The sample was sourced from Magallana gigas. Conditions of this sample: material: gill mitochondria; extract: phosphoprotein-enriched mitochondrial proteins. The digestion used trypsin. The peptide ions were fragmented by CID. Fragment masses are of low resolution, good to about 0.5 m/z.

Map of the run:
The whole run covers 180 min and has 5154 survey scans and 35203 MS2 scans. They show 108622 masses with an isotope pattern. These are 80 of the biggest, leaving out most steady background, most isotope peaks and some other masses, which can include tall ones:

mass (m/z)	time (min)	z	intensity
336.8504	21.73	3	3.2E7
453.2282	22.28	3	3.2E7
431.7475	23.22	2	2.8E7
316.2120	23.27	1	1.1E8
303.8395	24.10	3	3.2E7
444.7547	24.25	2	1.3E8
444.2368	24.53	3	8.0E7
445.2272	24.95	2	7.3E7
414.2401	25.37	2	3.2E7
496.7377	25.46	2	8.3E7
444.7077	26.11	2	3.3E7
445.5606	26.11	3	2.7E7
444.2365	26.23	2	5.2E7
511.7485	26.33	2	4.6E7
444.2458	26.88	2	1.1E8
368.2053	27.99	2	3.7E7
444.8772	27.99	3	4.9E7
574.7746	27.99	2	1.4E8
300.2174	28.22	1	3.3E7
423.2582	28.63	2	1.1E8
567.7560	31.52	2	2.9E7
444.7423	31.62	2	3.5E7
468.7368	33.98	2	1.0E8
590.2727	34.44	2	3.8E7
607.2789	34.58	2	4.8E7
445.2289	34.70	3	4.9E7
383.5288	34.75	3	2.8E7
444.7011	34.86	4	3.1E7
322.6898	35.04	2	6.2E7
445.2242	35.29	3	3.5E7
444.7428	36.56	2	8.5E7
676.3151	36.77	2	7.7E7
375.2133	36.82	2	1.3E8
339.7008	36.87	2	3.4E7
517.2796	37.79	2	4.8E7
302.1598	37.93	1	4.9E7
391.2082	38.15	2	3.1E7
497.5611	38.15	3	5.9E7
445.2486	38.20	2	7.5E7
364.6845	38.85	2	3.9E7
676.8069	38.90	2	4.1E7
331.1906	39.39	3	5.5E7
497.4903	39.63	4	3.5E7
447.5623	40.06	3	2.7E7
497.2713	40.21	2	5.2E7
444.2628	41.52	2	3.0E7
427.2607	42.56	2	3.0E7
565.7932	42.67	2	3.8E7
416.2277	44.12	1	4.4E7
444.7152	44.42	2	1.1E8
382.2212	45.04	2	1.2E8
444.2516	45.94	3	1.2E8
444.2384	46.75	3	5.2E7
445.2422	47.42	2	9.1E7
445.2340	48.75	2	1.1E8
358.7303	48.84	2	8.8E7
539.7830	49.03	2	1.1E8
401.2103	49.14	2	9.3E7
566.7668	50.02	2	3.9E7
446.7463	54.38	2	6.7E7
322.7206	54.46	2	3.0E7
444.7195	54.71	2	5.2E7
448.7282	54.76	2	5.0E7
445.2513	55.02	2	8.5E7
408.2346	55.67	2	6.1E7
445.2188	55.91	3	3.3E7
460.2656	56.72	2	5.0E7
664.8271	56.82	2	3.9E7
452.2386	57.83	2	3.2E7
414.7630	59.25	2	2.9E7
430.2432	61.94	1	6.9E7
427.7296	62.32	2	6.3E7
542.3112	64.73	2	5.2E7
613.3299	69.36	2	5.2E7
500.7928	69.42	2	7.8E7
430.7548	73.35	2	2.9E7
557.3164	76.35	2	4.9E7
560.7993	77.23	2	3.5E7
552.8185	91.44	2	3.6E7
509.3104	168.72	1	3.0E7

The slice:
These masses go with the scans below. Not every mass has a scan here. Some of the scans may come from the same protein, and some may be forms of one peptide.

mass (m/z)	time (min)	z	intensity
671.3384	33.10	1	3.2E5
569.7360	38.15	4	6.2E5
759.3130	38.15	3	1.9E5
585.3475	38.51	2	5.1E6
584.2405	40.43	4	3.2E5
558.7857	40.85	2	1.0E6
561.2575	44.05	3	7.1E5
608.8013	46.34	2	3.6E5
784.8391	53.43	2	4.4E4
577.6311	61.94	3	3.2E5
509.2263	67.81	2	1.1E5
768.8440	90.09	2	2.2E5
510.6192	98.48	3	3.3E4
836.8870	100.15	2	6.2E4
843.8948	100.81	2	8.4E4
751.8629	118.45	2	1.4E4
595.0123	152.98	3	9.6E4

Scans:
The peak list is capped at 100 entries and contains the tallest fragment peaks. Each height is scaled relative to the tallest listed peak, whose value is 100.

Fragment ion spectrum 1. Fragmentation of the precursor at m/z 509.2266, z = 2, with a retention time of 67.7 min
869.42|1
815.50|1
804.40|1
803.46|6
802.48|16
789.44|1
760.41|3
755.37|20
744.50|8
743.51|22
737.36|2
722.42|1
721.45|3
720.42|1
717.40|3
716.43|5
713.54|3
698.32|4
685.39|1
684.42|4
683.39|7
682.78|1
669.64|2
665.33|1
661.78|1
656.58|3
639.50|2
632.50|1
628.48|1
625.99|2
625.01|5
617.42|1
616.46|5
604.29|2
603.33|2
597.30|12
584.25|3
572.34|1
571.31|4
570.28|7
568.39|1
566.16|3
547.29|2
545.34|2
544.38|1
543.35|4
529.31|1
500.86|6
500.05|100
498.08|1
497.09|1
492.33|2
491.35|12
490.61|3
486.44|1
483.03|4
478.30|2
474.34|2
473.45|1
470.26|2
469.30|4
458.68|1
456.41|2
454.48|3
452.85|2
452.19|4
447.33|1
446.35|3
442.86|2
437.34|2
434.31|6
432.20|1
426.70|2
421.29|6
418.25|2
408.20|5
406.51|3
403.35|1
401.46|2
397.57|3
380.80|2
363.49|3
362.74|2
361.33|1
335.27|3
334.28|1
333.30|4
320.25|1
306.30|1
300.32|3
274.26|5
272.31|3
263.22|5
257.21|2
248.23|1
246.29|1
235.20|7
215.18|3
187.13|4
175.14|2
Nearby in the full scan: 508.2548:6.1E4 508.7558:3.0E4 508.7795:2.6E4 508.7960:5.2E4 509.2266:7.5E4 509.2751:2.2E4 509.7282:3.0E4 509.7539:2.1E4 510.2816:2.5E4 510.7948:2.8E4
Call: DFGTYVC[Carbamidomethyl]R
Match confidence: almost certain
Other possibilities: none in contention
Protein: Basigin (CGI_10013707, K1Q7U7, Magallana gigas)
Identified fragments: a2 = 235.20, b2 = 263.22, y2 = 335.27, b4 = 421.29, y3 = 434.31, precursor-18(2+) = 500.05, b5 = 584.25, y4 = 597.30, b6 = 683.39, b6 iso1 = 684.42, y5 = 698.32, y6 = 755.37

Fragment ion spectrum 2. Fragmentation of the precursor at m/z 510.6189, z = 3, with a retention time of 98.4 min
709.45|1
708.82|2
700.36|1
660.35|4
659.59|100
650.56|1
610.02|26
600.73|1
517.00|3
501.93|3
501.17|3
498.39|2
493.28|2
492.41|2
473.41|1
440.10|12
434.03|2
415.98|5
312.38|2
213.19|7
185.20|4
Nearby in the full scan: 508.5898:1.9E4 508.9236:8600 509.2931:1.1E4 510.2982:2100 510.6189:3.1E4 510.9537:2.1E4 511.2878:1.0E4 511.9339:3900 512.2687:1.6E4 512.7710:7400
Call: LVVWSDDRLSALR
Match confidence: almost certain
Other possibilities: none in contention
Protein: Methylcrotonoyl-CoA carboxylase subunit alpha, mitochondrial (CGI_10023847, K1RSA6, Magallana gigas)
Identified fragments: a2 = 185.20, b2 = 213.19, y7(2+) = 415.98, y11(3+) = 440.10, y9(2+) = 517.00, y10(2+) = 610.02, y11(2+) = 659.59, y12(2+) = 708.82

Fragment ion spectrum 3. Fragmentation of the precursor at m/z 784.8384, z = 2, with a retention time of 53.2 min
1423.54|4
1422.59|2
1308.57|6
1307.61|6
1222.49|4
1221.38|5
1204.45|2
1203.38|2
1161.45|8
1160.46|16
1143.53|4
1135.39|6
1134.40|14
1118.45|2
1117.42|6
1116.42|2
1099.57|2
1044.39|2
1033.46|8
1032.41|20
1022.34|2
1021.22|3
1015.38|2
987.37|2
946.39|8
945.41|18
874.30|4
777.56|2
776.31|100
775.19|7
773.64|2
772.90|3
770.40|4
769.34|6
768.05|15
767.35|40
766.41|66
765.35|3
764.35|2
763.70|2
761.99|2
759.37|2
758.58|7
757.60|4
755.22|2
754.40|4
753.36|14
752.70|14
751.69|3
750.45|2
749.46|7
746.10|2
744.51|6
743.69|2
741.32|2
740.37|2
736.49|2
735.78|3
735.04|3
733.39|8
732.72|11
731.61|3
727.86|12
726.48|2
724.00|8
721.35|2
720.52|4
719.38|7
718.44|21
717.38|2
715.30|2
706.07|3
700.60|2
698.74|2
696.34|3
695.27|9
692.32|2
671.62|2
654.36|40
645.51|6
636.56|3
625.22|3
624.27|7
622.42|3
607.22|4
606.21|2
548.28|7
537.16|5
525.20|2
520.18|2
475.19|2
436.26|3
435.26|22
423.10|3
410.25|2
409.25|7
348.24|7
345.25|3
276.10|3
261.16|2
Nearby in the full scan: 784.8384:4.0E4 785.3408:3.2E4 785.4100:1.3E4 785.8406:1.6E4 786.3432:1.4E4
Call: NFM[Oxidation]QSYSM[Oxidation]ISSNK
Match confidence: almost certain
Other possibilities: none in contention
Protein: a variant or close relative of Basigin (CGI_10013707, K1Q7U7, Magallana gigas)
Identified fragments: y2 = 261.16, b3 = 409.25, b3 iso1 = 410.25, y4 = 435.26, y4 iso1 = 436.26, b4-17 = 520.18, b4 = 537.16, y5 = 548.28, b5-18 = 606.21, b5-17 = 607.22, b5 = 624.27, b5 iso1 = 625.22, y11(2+) = 654.36, y6 = 695.27, y6 iso1 = 696.34, y12(2+) = 727.86, y7-18 = 764.35, y7-17 = 765.35, b6-18 = 769.34, b7 = 874.30, y8 = 945.41, y8 iso1 = 946.39, y9 = 1032.41, y9 iso1 = 1033.46, b9-18 = 1116.42, b9-17 = 1117.42, b9-17 iso1 = 1118.45, b9 = 1134.40, b9 iso1 = 1135.39, y10-17 = 1143.53, y10 = 1160.46, y10 iso1 = 1161.45, b10-18 = 1203.38, b10 = 1221.38, b10 iso1 = 1222.49, y11 = 1307.61, b11 = 1308.57, b12 = 1422.59

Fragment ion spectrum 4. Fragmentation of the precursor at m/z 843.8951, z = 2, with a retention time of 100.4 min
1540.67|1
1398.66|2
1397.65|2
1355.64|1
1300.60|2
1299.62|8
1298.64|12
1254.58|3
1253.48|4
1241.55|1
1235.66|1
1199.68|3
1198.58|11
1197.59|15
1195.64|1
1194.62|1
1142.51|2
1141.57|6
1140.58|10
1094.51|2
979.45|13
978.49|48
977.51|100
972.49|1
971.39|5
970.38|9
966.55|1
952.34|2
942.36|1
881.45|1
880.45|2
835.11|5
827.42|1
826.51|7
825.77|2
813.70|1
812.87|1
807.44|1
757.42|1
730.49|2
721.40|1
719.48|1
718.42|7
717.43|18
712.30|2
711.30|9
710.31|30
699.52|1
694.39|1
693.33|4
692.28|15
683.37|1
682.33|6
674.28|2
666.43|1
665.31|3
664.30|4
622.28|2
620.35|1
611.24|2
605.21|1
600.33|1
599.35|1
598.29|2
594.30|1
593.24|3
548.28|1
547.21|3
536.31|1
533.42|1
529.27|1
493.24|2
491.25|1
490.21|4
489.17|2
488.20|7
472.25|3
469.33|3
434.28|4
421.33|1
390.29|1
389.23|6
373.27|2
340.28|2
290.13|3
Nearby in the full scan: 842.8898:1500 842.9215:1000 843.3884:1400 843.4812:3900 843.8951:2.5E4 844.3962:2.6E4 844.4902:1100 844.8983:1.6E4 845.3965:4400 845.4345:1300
Call: C[Propionamide]DVTGYPYPSVTWK
Match confidence: more likely than not
Other possibilities: none in contention
Protein: Basigin (CGI_10013707, K1Q7U7, Magallana gigas), if the peptide is right
Identified fragments: b2 = 290.13, b3 = 389.23, b3 iso1 = 390.29, y3 = 434.28, b4-18 = 472.25, b4 = 490.21, b4 iso1 = 491.25, b5 = 547.21, b5 iso1 = 548.28, a6 = 682.33, b6-18 = 692.28, b6-18 iso1 = 693.33, b6 = 710.31, b6 iso1 = 711.30, y6 = 717.43, y6 iso1 = 718.42, precursor-18(2+) = 835.11, y7 = 880.45, y7 iso1 = 881.45, b8-18 = 952.34, b8 = 970.38, b8 iso1 = 971.39, y8 = 977.51, y8 iso1 = 978.49, y9 = 1140.58, y9 iso1 = 1141.57, y10 = 1197.59, y10 iso1 = 1198.58, b11 = 1253.48, b11 iso1 = 1254.58, y11 = 1298.64, y11 iso1 = 1299.62, y12 = 1397.65, y12 iso1 = 1398.66

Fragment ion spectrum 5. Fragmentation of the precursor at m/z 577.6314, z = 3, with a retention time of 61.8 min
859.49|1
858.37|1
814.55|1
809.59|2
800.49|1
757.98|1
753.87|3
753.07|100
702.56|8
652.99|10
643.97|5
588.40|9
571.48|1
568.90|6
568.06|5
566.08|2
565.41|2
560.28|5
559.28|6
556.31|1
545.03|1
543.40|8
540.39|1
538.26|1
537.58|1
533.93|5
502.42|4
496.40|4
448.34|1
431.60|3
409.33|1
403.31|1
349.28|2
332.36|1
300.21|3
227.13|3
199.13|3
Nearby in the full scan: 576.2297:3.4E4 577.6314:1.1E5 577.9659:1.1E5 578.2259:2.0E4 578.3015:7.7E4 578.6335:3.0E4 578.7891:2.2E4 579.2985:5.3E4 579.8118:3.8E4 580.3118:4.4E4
Call: LITVEPTDSDDEKLR
Match confidence: almost certain
Other possibilities: none in contention
Protein: Serine/threonine-protein phosphatase 6 regulatory subunit 3 (A0A8W8J921, Magallana gigas)
Identified fragments: a2 = 199.13, b2 = 227.13, a3 = 300.21, y7(2+) = 431.60, y13(3+) = 502.42, y10(2+) = 588.40, y11-18(2+) = 643.97, y11(2+) = 652.99, y12(2+) = 702.56, y13(2+) = 753.07, y14(2+) = 809.59

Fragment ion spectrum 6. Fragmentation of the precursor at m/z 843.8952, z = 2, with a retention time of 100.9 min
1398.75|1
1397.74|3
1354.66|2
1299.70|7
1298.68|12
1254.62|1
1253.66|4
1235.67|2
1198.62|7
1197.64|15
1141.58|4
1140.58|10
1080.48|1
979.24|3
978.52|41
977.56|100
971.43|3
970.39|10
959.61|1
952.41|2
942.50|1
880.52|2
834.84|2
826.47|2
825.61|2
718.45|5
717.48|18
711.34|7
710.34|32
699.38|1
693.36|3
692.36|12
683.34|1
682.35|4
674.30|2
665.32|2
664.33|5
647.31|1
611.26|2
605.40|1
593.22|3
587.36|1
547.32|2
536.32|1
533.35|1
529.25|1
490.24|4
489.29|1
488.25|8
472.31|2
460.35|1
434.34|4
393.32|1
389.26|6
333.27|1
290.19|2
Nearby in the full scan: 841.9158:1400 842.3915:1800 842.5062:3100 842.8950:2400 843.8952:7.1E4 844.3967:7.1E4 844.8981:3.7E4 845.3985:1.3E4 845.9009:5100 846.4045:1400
Call: unknown

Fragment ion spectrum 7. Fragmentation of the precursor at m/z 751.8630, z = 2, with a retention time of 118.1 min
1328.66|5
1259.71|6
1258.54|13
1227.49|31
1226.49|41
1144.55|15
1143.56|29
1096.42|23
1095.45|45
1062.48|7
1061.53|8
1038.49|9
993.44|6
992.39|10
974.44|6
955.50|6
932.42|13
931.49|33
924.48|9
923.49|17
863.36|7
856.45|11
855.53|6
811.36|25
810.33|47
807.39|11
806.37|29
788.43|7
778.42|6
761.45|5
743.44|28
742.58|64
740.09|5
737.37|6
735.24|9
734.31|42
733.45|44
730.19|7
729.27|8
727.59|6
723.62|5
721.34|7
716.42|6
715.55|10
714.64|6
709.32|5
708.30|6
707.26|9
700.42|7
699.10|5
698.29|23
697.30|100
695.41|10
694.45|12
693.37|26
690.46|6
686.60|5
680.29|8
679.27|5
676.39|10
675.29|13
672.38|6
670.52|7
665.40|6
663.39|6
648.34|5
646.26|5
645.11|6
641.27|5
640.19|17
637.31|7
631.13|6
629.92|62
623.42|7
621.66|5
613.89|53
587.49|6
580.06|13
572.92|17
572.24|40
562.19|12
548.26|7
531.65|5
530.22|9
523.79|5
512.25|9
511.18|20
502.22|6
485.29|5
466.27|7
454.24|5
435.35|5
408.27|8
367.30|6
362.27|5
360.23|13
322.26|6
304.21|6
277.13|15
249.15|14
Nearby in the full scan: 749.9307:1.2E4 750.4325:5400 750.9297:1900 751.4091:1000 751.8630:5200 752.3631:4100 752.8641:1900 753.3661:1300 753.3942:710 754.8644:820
Call: YLMGDILGEGSYGK
Match confidence: almost certain
Other possibilities: none in contention
Protein: Serine/threonine-protein kinase STK11 (CGI_10026814, K1QTW2, Magallana gigas)
Identified fragments: a2 = 249.15, b2 = 277.13, y3 = 367.30, b3 = 408.27, y4 = 454.24, y5 = 511.18, y5 iso1 = 512.25, y11(2+) = 548.26, b5-18 = 562.19, b5 = 580.06, y12(2+) = 613.89, y6 = 640.19, y6 iso1 = 641.27, b6-18 = 675.29, y7-18 = 679.27, y7-17 = 680.29, b6 = 693.37, b6 iso1 = 694.45, y7 = 697.30, y7 iso1 = 698.29, precursor-18(2+) = 742.58, b7-18 = 788.43, b7 = 806.37, b7 iso1 = 807.39, y8 = 810.33, y8 iso1 = 811.36, b8 = 863.36, y9 = 923.49, y9 iso1 = 924.48, b9-18 = 974.44, b9 = 992.39, b9 iso1 = 993.44, y10 = 1038.49, y11 = 1095.45, y11 iso1 = 1096.42, y12 = 1226.49, y12 iso1 = 1227.49

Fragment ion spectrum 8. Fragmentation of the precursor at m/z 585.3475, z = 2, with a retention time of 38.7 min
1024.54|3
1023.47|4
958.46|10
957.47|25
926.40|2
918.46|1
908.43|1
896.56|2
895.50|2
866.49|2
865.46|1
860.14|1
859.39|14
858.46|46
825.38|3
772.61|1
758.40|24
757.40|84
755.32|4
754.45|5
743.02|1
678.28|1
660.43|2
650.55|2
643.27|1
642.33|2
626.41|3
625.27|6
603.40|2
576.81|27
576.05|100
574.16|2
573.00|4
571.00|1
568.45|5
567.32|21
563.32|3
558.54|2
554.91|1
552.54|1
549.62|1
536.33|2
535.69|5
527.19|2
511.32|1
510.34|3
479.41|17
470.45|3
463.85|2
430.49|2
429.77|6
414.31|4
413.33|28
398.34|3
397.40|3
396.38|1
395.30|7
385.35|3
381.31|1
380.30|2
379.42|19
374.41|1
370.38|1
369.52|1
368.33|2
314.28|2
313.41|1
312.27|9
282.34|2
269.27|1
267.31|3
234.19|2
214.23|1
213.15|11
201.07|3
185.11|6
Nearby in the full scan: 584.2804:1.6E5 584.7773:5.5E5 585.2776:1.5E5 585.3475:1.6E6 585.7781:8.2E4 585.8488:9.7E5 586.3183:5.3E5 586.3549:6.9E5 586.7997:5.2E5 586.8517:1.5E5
Call: VLVTPGTQVQK
Match confidence: almost certain
Other possibilities: none in contention
Protein: Methylcrotonoyl-CoA carboxylase subunit alpha, mitochondrial (CGI_10023847, K1RSA6, Magallana gigas)
Identified fragments: a2 = 185.11, b2 = 213.15, b3 = 312.27, y7(2+) = 379.42, a4 = 385.35, b4-18 = 395.30, b4-18 iso1 = 396.38, b4 = 413.33, b4 iso1 = 414.31, y8(2+) = 429.77, y9(2+) = 479.41, b5 = 510.34, b5 iso1 = 511.32, b6 = 567.32, b6 iso1 = 568.45, precursor-18(2+) = 576.05, y6 = 660.43, y7 = 757.40, y7 iso1 = 758.40, y8 = 858.46, y8 iso1 = 859.39, y9 = 957.47, y9 iso1 = 958.46, b10 = 1023.47, b10 iso1 = 1024.54

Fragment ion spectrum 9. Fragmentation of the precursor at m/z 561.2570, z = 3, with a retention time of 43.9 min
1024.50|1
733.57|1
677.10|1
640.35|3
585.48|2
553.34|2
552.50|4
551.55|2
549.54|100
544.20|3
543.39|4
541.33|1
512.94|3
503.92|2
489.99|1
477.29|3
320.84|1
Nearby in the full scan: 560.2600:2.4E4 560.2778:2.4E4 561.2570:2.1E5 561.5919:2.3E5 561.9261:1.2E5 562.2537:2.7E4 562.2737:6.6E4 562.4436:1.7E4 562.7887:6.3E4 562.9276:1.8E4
Call: ESLDRPDAGTYQC[Propionamide]R
Match confidence: about even
Other possibilities: none in contention
Protein: a variant or close relative of Basigin (CGI_10013707, K1Q7U7, Magallana gigas), if the peptide is right
Identified fragments: y3 = 477.29, y4 = 640.35

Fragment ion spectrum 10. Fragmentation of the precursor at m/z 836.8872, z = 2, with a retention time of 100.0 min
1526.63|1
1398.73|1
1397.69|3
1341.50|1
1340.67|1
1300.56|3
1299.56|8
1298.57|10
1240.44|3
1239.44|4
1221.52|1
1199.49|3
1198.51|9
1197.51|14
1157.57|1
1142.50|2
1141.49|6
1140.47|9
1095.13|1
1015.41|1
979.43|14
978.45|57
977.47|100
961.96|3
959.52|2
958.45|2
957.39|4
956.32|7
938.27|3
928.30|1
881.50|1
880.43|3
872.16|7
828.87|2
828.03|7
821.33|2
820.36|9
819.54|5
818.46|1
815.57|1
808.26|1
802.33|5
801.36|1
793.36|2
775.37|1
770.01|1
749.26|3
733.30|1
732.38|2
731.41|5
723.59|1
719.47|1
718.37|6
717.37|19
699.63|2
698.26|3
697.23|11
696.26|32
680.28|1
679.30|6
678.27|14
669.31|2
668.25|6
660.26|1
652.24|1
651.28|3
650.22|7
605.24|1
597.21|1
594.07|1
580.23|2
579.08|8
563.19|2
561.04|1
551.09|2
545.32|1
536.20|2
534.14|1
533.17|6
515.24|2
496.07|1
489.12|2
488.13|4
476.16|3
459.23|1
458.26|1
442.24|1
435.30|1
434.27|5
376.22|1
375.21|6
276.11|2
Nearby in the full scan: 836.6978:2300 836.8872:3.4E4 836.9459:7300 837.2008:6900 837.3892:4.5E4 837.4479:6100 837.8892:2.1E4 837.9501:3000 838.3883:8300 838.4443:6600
Call: C[Carbamidomethyl]DVTGYPYPSVTWK
Match confidence: almost certain
Other possibilities: none in contention
Protein: Basigin (CGI_10013707, K1Q7U7, Magallana gigas)
Identified fragments: b2 = 276.11, b3 = 375.21, b3 iso1 = 376.22, y3 = 434.27, y3 iso1 = 435.30, b4 = 476.16, a6 = 668.25, b6-18 = 678.27, b6-18 iso1 = 679.30, b6 = 696.26, b6 iso1 = 697.23, y6 = 717.37, y6 iso1 = 718.37, b7 = 793.36, precursor-18(2+) = 828.03, y7 = 880.43, y7 iso1 = 881.50, b8-18 = 938.27, b8 = 956.32, b8 iso1 = 957.39, y8 = 977.47, y8 iso1 = 978.45, b10 or y9 = 1140.47, y10 = 1197.51, y10 iso1 = 1198.51, b11 = 1239.44, b11 iso1 = 1240.44, y11 = 1298.57, y11 iso1 = 1299.56, y12 = 1397.69, y12 iso1 = 1398.73

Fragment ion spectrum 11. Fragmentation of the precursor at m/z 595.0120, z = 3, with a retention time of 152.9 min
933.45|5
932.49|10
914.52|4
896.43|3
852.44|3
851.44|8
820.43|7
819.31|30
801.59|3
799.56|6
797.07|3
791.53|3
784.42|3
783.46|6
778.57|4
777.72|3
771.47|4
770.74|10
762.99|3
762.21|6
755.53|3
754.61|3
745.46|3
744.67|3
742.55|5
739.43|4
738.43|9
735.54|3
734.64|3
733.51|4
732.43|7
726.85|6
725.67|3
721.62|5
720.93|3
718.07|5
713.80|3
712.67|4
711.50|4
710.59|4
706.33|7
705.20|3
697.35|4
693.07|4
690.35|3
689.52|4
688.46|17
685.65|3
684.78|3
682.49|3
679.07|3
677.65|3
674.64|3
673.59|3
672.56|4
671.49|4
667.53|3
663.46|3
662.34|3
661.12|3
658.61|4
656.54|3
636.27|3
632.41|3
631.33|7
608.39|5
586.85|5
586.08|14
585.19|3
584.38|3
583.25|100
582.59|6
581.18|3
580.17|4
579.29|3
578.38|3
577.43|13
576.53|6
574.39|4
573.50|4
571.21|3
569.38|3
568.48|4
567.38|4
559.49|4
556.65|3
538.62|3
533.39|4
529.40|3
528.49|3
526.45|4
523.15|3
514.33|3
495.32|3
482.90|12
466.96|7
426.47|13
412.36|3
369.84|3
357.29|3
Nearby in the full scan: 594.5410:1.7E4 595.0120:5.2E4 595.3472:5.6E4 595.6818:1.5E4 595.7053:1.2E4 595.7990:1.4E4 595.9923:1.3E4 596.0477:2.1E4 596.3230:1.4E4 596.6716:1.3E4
Call: DIKPGNLLLSTEEILK
Match confidence: almost certain
Other possibilities: none in contention
Protein: Serine/threonine-protein kinase STK11 (CGI_10026814, K1QTW2, Magallana gigas)
Identified fragments: b8(2+) = 426.47, b9(2+) = 482.90, y5 = 631.33, y5 iso1 = 632.41, y6 = 732.43, y6 iso1 = 733.51, b7 = 738.43, b7 iso1 = 739.43, y7 or b15(2+) = 819.31, b8 = 851.44, b8 iso1 = 852.44, y8 = 932.49, y8 iso1 = 933.45

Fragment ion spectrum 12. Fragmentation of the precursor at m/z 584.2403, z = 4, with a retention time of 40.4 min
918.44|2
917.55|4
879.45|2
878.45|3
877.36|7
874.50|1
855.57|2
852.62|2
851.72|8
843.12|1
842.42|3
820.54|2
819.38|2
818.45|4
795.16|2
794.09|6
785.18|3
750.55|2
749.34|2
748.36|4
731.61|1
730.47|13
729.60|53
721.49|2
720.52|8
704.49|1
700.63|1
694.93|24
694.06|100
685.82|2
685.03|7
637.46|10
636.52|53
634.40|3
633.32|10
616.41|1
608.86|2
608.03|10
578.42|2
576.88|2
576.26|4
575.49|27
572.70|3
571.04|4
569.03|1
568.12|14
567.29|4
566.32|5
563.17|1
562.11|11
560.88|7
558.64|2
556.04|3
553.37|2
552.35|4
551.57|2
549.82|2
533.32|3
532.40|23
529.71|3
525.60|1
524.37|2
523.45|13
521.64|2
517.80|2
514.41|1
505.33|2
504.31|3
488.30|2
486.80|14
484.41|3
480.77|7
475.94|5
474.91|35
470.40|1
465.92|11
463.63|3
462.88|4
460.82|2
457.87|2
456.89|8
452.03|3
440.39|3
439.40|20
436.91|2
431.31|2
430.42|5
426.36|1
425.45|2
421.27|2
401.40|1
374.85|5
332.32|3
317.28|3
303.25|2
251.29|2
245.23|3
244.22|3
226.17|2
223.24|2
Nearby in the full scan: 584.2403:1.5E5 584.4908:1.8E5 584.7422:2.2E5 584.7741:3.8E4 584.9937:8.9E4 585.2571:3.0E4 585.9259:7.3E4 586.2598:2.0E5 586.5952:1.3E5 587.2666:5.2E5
Call: SREMEDEADGGDEVVNSDDHK
Match confidence: almost certain
Other possibilities: none in contention
Protein: Basigin (CGI_10013707, K1Q7U7, Magallana gigas)
Identified fragments: b2 = 244.22, b7(2+) = 439.40, b8(2+) = 474.91, y14(3+) = 486.80, b4 = 504.31, b9(2+) = 532.40, b10(2+) = 560.88, y16(3+) = 568.12, y11(2+) = 608.03, b5 = 633.32, b5 iso1 = 634.40, y12(2+) = 636.52, y13(2+) = 694.06, y14-18(2+) = 720.52, y14(2+) = 729.60, b6 = 748.36, b6 iso1 = 749.34, y16(2+) = 851.72, b7 = 877.36, b7 iso1 = 878.45

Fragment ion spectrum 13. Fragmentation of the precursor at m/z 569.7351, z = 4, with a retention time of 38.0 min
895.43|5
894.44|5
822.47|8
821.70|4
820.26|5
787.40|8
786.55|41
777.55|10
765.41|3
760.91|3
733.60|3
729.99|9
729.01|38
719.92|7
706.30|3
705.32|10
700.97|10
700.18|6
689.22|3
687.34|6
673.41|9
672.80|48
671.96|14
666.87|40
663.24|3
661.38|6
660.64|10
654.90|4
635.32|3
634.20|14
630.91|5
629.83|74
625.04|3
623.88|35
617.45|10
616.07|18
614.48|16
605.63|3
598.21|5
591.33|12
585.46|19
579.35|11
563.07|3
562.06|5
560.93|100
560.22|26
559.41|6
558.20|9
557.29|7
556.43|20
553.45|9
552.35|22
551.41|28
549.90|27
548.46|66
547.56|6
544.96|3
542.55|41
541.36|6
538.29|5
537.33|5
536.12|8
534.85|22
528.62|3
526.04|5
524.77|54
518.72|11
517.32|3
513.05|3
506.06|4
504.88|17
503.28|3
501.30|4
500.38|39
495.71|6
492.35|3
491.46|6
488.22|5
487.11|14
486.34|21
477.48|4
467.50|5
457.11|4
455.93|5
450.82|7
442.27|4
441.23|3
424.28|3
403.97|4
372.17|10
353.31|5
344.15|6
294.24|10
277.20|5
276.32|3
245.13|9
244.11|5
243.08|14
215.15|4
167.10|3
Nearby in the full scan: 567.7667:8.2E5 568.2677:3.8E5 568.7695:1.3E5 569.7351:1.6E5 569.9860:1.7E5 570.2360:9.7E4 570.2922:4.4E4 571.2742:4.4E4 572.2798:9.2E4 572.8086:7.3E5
Call: EMEDEADGGDEVVNSDDHKGK
Match confidence: almost certain
Other possibilities: none in contention
Protein: Basigin (CGI_10013707, K1Q7U7, Magallana gigas)
Identified fragments: b2-18 = 243.08, b3-18 = 372.17, y14(3+) = 486.34, y9(2+) = 500.38, y15(3+) = 524.77, y16(3+) = 548.46, y10(2+) = 549.90, y11(2+) = 614.48, y18(3+) = 629.83, b5 = 634.20, b5 iso1 = 635.32, y12(2+) = 671.96, y19(3+) = 672.80, b6 = 705.32, b6 iso1 = 706.30, y14(2+) = 729.01, y15(2+) or y7 = 786.55, b7 = 820.26

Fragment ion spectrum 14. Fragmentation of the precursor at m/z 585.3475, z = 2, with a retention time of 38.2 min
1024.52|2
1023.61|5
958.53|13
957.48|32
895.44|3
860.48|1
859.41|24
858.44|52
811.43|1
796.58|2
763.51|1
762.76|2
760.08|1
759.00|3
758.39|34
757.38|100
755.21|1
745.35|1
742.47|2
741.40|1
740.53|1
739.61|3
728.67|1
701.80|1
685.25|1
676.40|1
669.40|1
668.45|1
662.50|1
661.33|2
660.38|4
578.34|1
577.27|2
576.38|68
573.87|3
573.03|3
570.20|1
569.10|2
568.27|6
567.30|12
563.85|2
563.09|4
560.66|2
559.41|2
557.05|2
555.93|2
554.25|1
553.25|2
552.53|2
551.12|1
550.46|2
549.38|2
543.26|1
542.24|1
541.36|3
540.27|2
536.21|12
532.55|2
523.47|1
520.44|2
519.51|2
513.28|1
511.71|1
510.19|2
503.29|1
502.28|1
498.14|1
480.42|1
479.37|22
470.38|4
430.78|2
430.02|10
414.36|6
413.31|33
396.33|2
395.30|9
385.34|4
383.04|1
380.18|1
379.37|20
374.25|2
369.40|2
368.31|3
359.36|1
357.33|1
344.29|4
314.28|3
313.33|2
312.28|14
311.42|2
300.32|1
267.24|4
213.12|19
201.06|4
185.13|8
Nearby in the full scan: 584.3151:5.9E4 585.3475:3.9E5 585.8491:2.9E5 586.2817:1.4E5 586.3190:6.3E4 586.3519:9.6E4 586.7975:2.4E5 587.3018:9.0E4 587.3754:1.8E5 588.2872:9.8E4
Same precursor as scan 8. Shared peaks include scan 8's b10, y6, y7, y7(2+), y8, y8(2+), y9 and y9(2+).
Call: VLVTPGTQVQK
Match confidence: almost certain
Other possibilities: none in contention
Protein: Methylcrotonoyl-CoA carboxylase subunit alpha, mitochondrial (CGI_10023847, K1RSA6, Magallana gigas)
Identified fragments: a2 = 185.13, b2 = 213.12, b3 = 312.28, y7(2+) = 379.37, a4 = 385.34, b4-18 = 395.30, b4-18 iso1 = 396.33, b4 = 413.31, b4 iso1 = 414.36, y8(2+) = 430.02, y9(2+) = 479.37, b5 = 510.19, y10(2+) = 536.21, b6 = 567.30, precursor-18(2+) = 576.38, y6 = 660.38, y6 iso1 = 661.33, y7 = 757.38, y7 iso1 = 758.39, y8 = 858.44, y8 iso1 = 859.41, b9 = 895.44, y9 = 957.48, y9 iso1 = 958.53, b10 = 1023.61, b10 iso1 = 1024.52

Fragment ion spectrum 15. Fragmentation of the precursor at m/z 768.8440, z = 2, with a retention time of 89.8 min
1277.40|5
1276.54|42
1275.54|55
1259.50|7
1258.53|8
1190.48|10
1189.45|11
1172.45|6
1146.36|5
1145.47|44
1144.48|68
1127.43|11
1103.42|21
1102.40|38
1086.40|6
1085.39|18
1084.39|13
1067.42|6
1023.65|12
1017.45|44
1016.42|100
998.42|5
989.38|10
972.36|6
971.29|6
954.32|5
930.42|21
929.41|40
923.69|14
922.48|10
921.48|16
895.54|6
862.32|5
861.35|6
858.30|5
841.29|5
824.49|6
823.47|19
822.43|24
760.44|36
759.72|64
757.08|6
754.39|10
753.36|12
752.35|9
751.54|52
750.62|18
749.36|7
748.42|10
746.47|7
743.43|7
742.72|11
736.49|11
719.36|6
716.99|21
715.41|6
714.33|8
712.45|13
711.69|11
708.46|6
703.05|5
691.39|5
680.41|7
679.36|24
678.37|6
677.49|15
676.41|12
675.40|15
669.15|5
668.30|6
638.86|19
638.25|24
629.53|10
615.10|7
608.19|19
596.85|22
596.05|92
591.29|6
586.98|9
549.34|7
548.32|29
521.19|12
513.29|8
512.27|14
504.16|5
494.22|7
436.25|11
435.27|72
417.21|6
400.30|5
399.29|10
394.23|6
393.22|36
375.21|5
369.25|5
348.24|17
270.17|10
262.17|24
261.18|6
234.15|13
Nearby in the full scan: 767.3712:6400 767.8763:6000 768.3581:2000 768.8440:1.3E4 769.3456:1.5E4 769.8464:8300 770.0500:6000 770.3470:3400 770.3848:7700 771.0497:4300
Relative to scan 3, this peptide measures about 31.99 Da lighter. Recurring here: scan 3's y2, y4 and y5. Moved by the same mass, divided by the ion's charge: scan 3's b9 to 1102.40, b10 to 1189.45, y11 to 1275.54, y11(2+) to 638.25.
Call: NFMQSYSMISSNK
Match confidence: almost certain
Other possibilities: none in contention
Protein: a variant or close relative of Basigin (CGI_10013707, K1Q7U7, Magallana gigas)
Identified fragments: a2 = 234.15, y2 = 261.18, b2 = 262.17, y3 = 348.24, b3-18 = 375.21, b3 = 393.22, b3 iso1 = 394.23, y4-18 = 417.21, y4 = 435.27, y4 iso1 = 436.25, b4-17 = 504.16, b4 = 521.19, y5 = 548.32, y5 iso1 = 549.34, b5-17 = 591.29, b5 = 608.19, y11(2+) = 638.25, y6 = 679.36, y6 iso1 = 680.41, b6-18 = 753.36, precursor-18(2+) = 759.72, b7-17 = 841.29, b7 = 858.30, y8 = 929.41, y8 iso1 = 930.42, b8-18 = 971.29, b8-17 = 972.36, b8 = 989.38, y9-18 = 998.42, y9 = 1016.42, y9 iso1 = 1017.45, b9-18 = 1084.39, b9-17 = 1085.39, b9-17 iso1 = 1086.40, b9 = 1102.40, b9 iso1 = 1103.42, y10 = 1144.48, y10 iso1 = 1145.47, b10-17 = 1172.45, b10 = 1189.45, b10 iso1 = 1190.48, b11-18 or y11-17 = 1258.53, y11 = 1275.54

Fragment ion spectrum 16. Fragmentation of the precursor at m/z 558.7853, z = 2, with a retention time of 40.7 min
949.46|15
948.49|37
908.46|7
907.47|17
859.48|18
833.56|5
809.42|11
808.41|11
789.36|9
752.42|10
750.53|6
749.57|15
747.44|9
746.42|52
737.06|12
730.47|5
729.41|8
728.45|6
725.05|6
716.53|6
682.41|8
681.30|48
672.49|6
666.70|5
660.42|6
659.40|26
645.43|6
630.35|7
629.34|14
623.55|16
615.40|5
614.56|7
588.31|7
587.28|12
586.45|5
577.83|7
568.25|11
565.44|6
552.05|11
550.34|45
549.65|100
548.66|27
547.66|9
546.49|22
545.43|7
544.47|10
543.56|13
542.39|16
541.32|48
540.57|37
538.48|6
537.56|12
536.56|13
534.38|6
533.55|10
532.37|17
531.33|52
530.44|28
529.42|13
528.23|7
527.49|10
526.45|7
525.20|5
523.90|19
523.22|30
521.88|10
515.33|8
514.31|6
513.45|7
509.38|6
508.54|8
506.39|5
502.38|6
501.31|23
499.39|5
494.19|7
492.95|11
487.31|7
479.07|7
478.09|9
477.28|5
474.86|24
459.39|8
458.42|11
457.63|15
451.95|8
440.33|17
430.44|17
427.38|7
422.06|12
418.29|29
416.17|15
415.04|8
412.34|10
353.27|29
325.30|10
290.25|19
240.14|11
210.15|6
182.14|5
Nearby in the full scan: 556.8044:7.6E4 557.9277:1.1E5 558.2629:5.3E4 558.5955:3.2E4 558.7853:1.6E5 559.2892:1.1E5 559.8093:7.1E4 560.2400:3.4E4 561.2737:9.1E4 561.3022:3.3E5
Call: EQLSQLQDR
Match confidence: almost certain
Other possibilities: none in contention
Protein: Serine/threonine-protein phosphatase 6 regulatory subunit 3 (A0A8W8J921, Magallana gigas)
Identified fragments: b2-18 = 240.14, y2 = 290.25, b3-18 = 353.27, y3 = 418.29, y7(2+) = 430.44, b4-18 = 440.33, y4 = 531.33, y4 iso1 = 532.37, precursor-18(2+) = 549.65, b5-18 = 568.25, b5 = 586.45, y5 = 659.40, y5 iso1 = 660.42, b6-18 = 681.30, y6-18 = 728.45, y6-17 = 729.41, y6 = 746.42, y6 iso1 = 747.44, b7-18 = 809.42, y7 = 859.48

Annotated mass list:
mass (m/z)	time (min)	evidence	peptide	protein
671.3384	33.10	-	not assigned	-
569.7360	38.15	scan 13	EMEDEADGGDEVVNSDDHKGK	Basigin (K1Q7U7)
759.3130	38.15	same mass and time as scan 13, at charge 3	EMEDEADGGDEVVNSDDHKGK	Basigin (K1Q7U7)
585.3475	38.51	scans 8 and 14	VLVTPGTQVQK	Methylcrotonoyl-CoA carboxylase subunit alpha, mitochondrial (K1RSA6)
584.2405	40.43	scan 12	SREMEDEADGGDEVVNSDDHK	Basigin (K1Q7U7)
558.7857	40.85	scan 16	EQLSQLQDR	Serine/threonine-protein phosphatase 6 regulatory subunit 3 (A0A8W8J921)
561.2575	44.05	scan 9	ESLDRPDAGTYQC[Propionamide]R (only a guess)	a variant or close relative of Basigin (K1Q7U7), if the peptide is right
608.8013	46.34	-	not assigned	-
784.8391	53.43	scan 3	NFM[Oxidation]QSYSM[Oxidation]ISSNK	a variant or close relative of Basigin (K1Q7U7)
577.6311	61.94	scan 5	LITVEPTDSDDEKLR	Serine/threonine-protein phosphatase 6 regulatory subunit 3 (A0A8W8J921)
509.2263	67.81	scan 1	DFGTYVC[Carbamidomethyl]R	Basigin (K1Q7U7)
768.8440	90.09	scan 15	NFMQSYSMISSNK	a variant or close relative of Basigin (K1Q7U7)
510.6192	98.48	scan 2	LVVWSDDRLSALR	Methylcrotonoyl-CoA carboxylase subunit alpha, mitochondrial (K1RSA6)
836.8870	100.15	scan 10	C[Carbamidomethyl]DVTGYPYPSVTWK	Basigin (K1Q7U7)
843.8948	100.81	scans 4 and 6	C[Propionamide]DVTGYPYPSVTWK (uncertain)	Basigin (K1Q7U7), if the peptide is right
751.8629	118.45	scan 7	YLMGDILGEGSYGK	Serine/threonine-protein kinase STK11 (K1QTW2)
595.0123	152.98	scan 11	DIKPGNLLLSTEEILK	Serine/threonine-protein kinase STK11 (K1QTW2)

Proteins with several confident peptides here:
- Scans 1, 3, 10, 12, 13 and 15: 5 peptides of Basigin (CGI_10013707, K1Q7U7, Magallana gigas) or of its close relatives. Scans 4 and 9 may belong here too.
- Scans 2, 8 and 14: 2 peptides of Methylcrotonoyl-CoA carboxylase subunit alpha, mitochondrial (CGI_10023847, K1RSA6, Magallana gigas). These scans cover residues 1178-1190 and 1400-1410 of its 1467 residues.
- Scans 5 and 16: 2 peptides of Serine/threonine-protein phosphatase 6 regulatory subunit 3 (A0A8W8J921, Magallana gigas). These scans cover residues 60-74 and 224-232 of its 984 residues.
- Scans 7 and 11: 2 peptides of Serine/threonine-protein kinase STK11 (CGI_10026814, K1QTW2, Magallana gigas). These scans cover residues 61-74 and 188-203 of its 421 residues.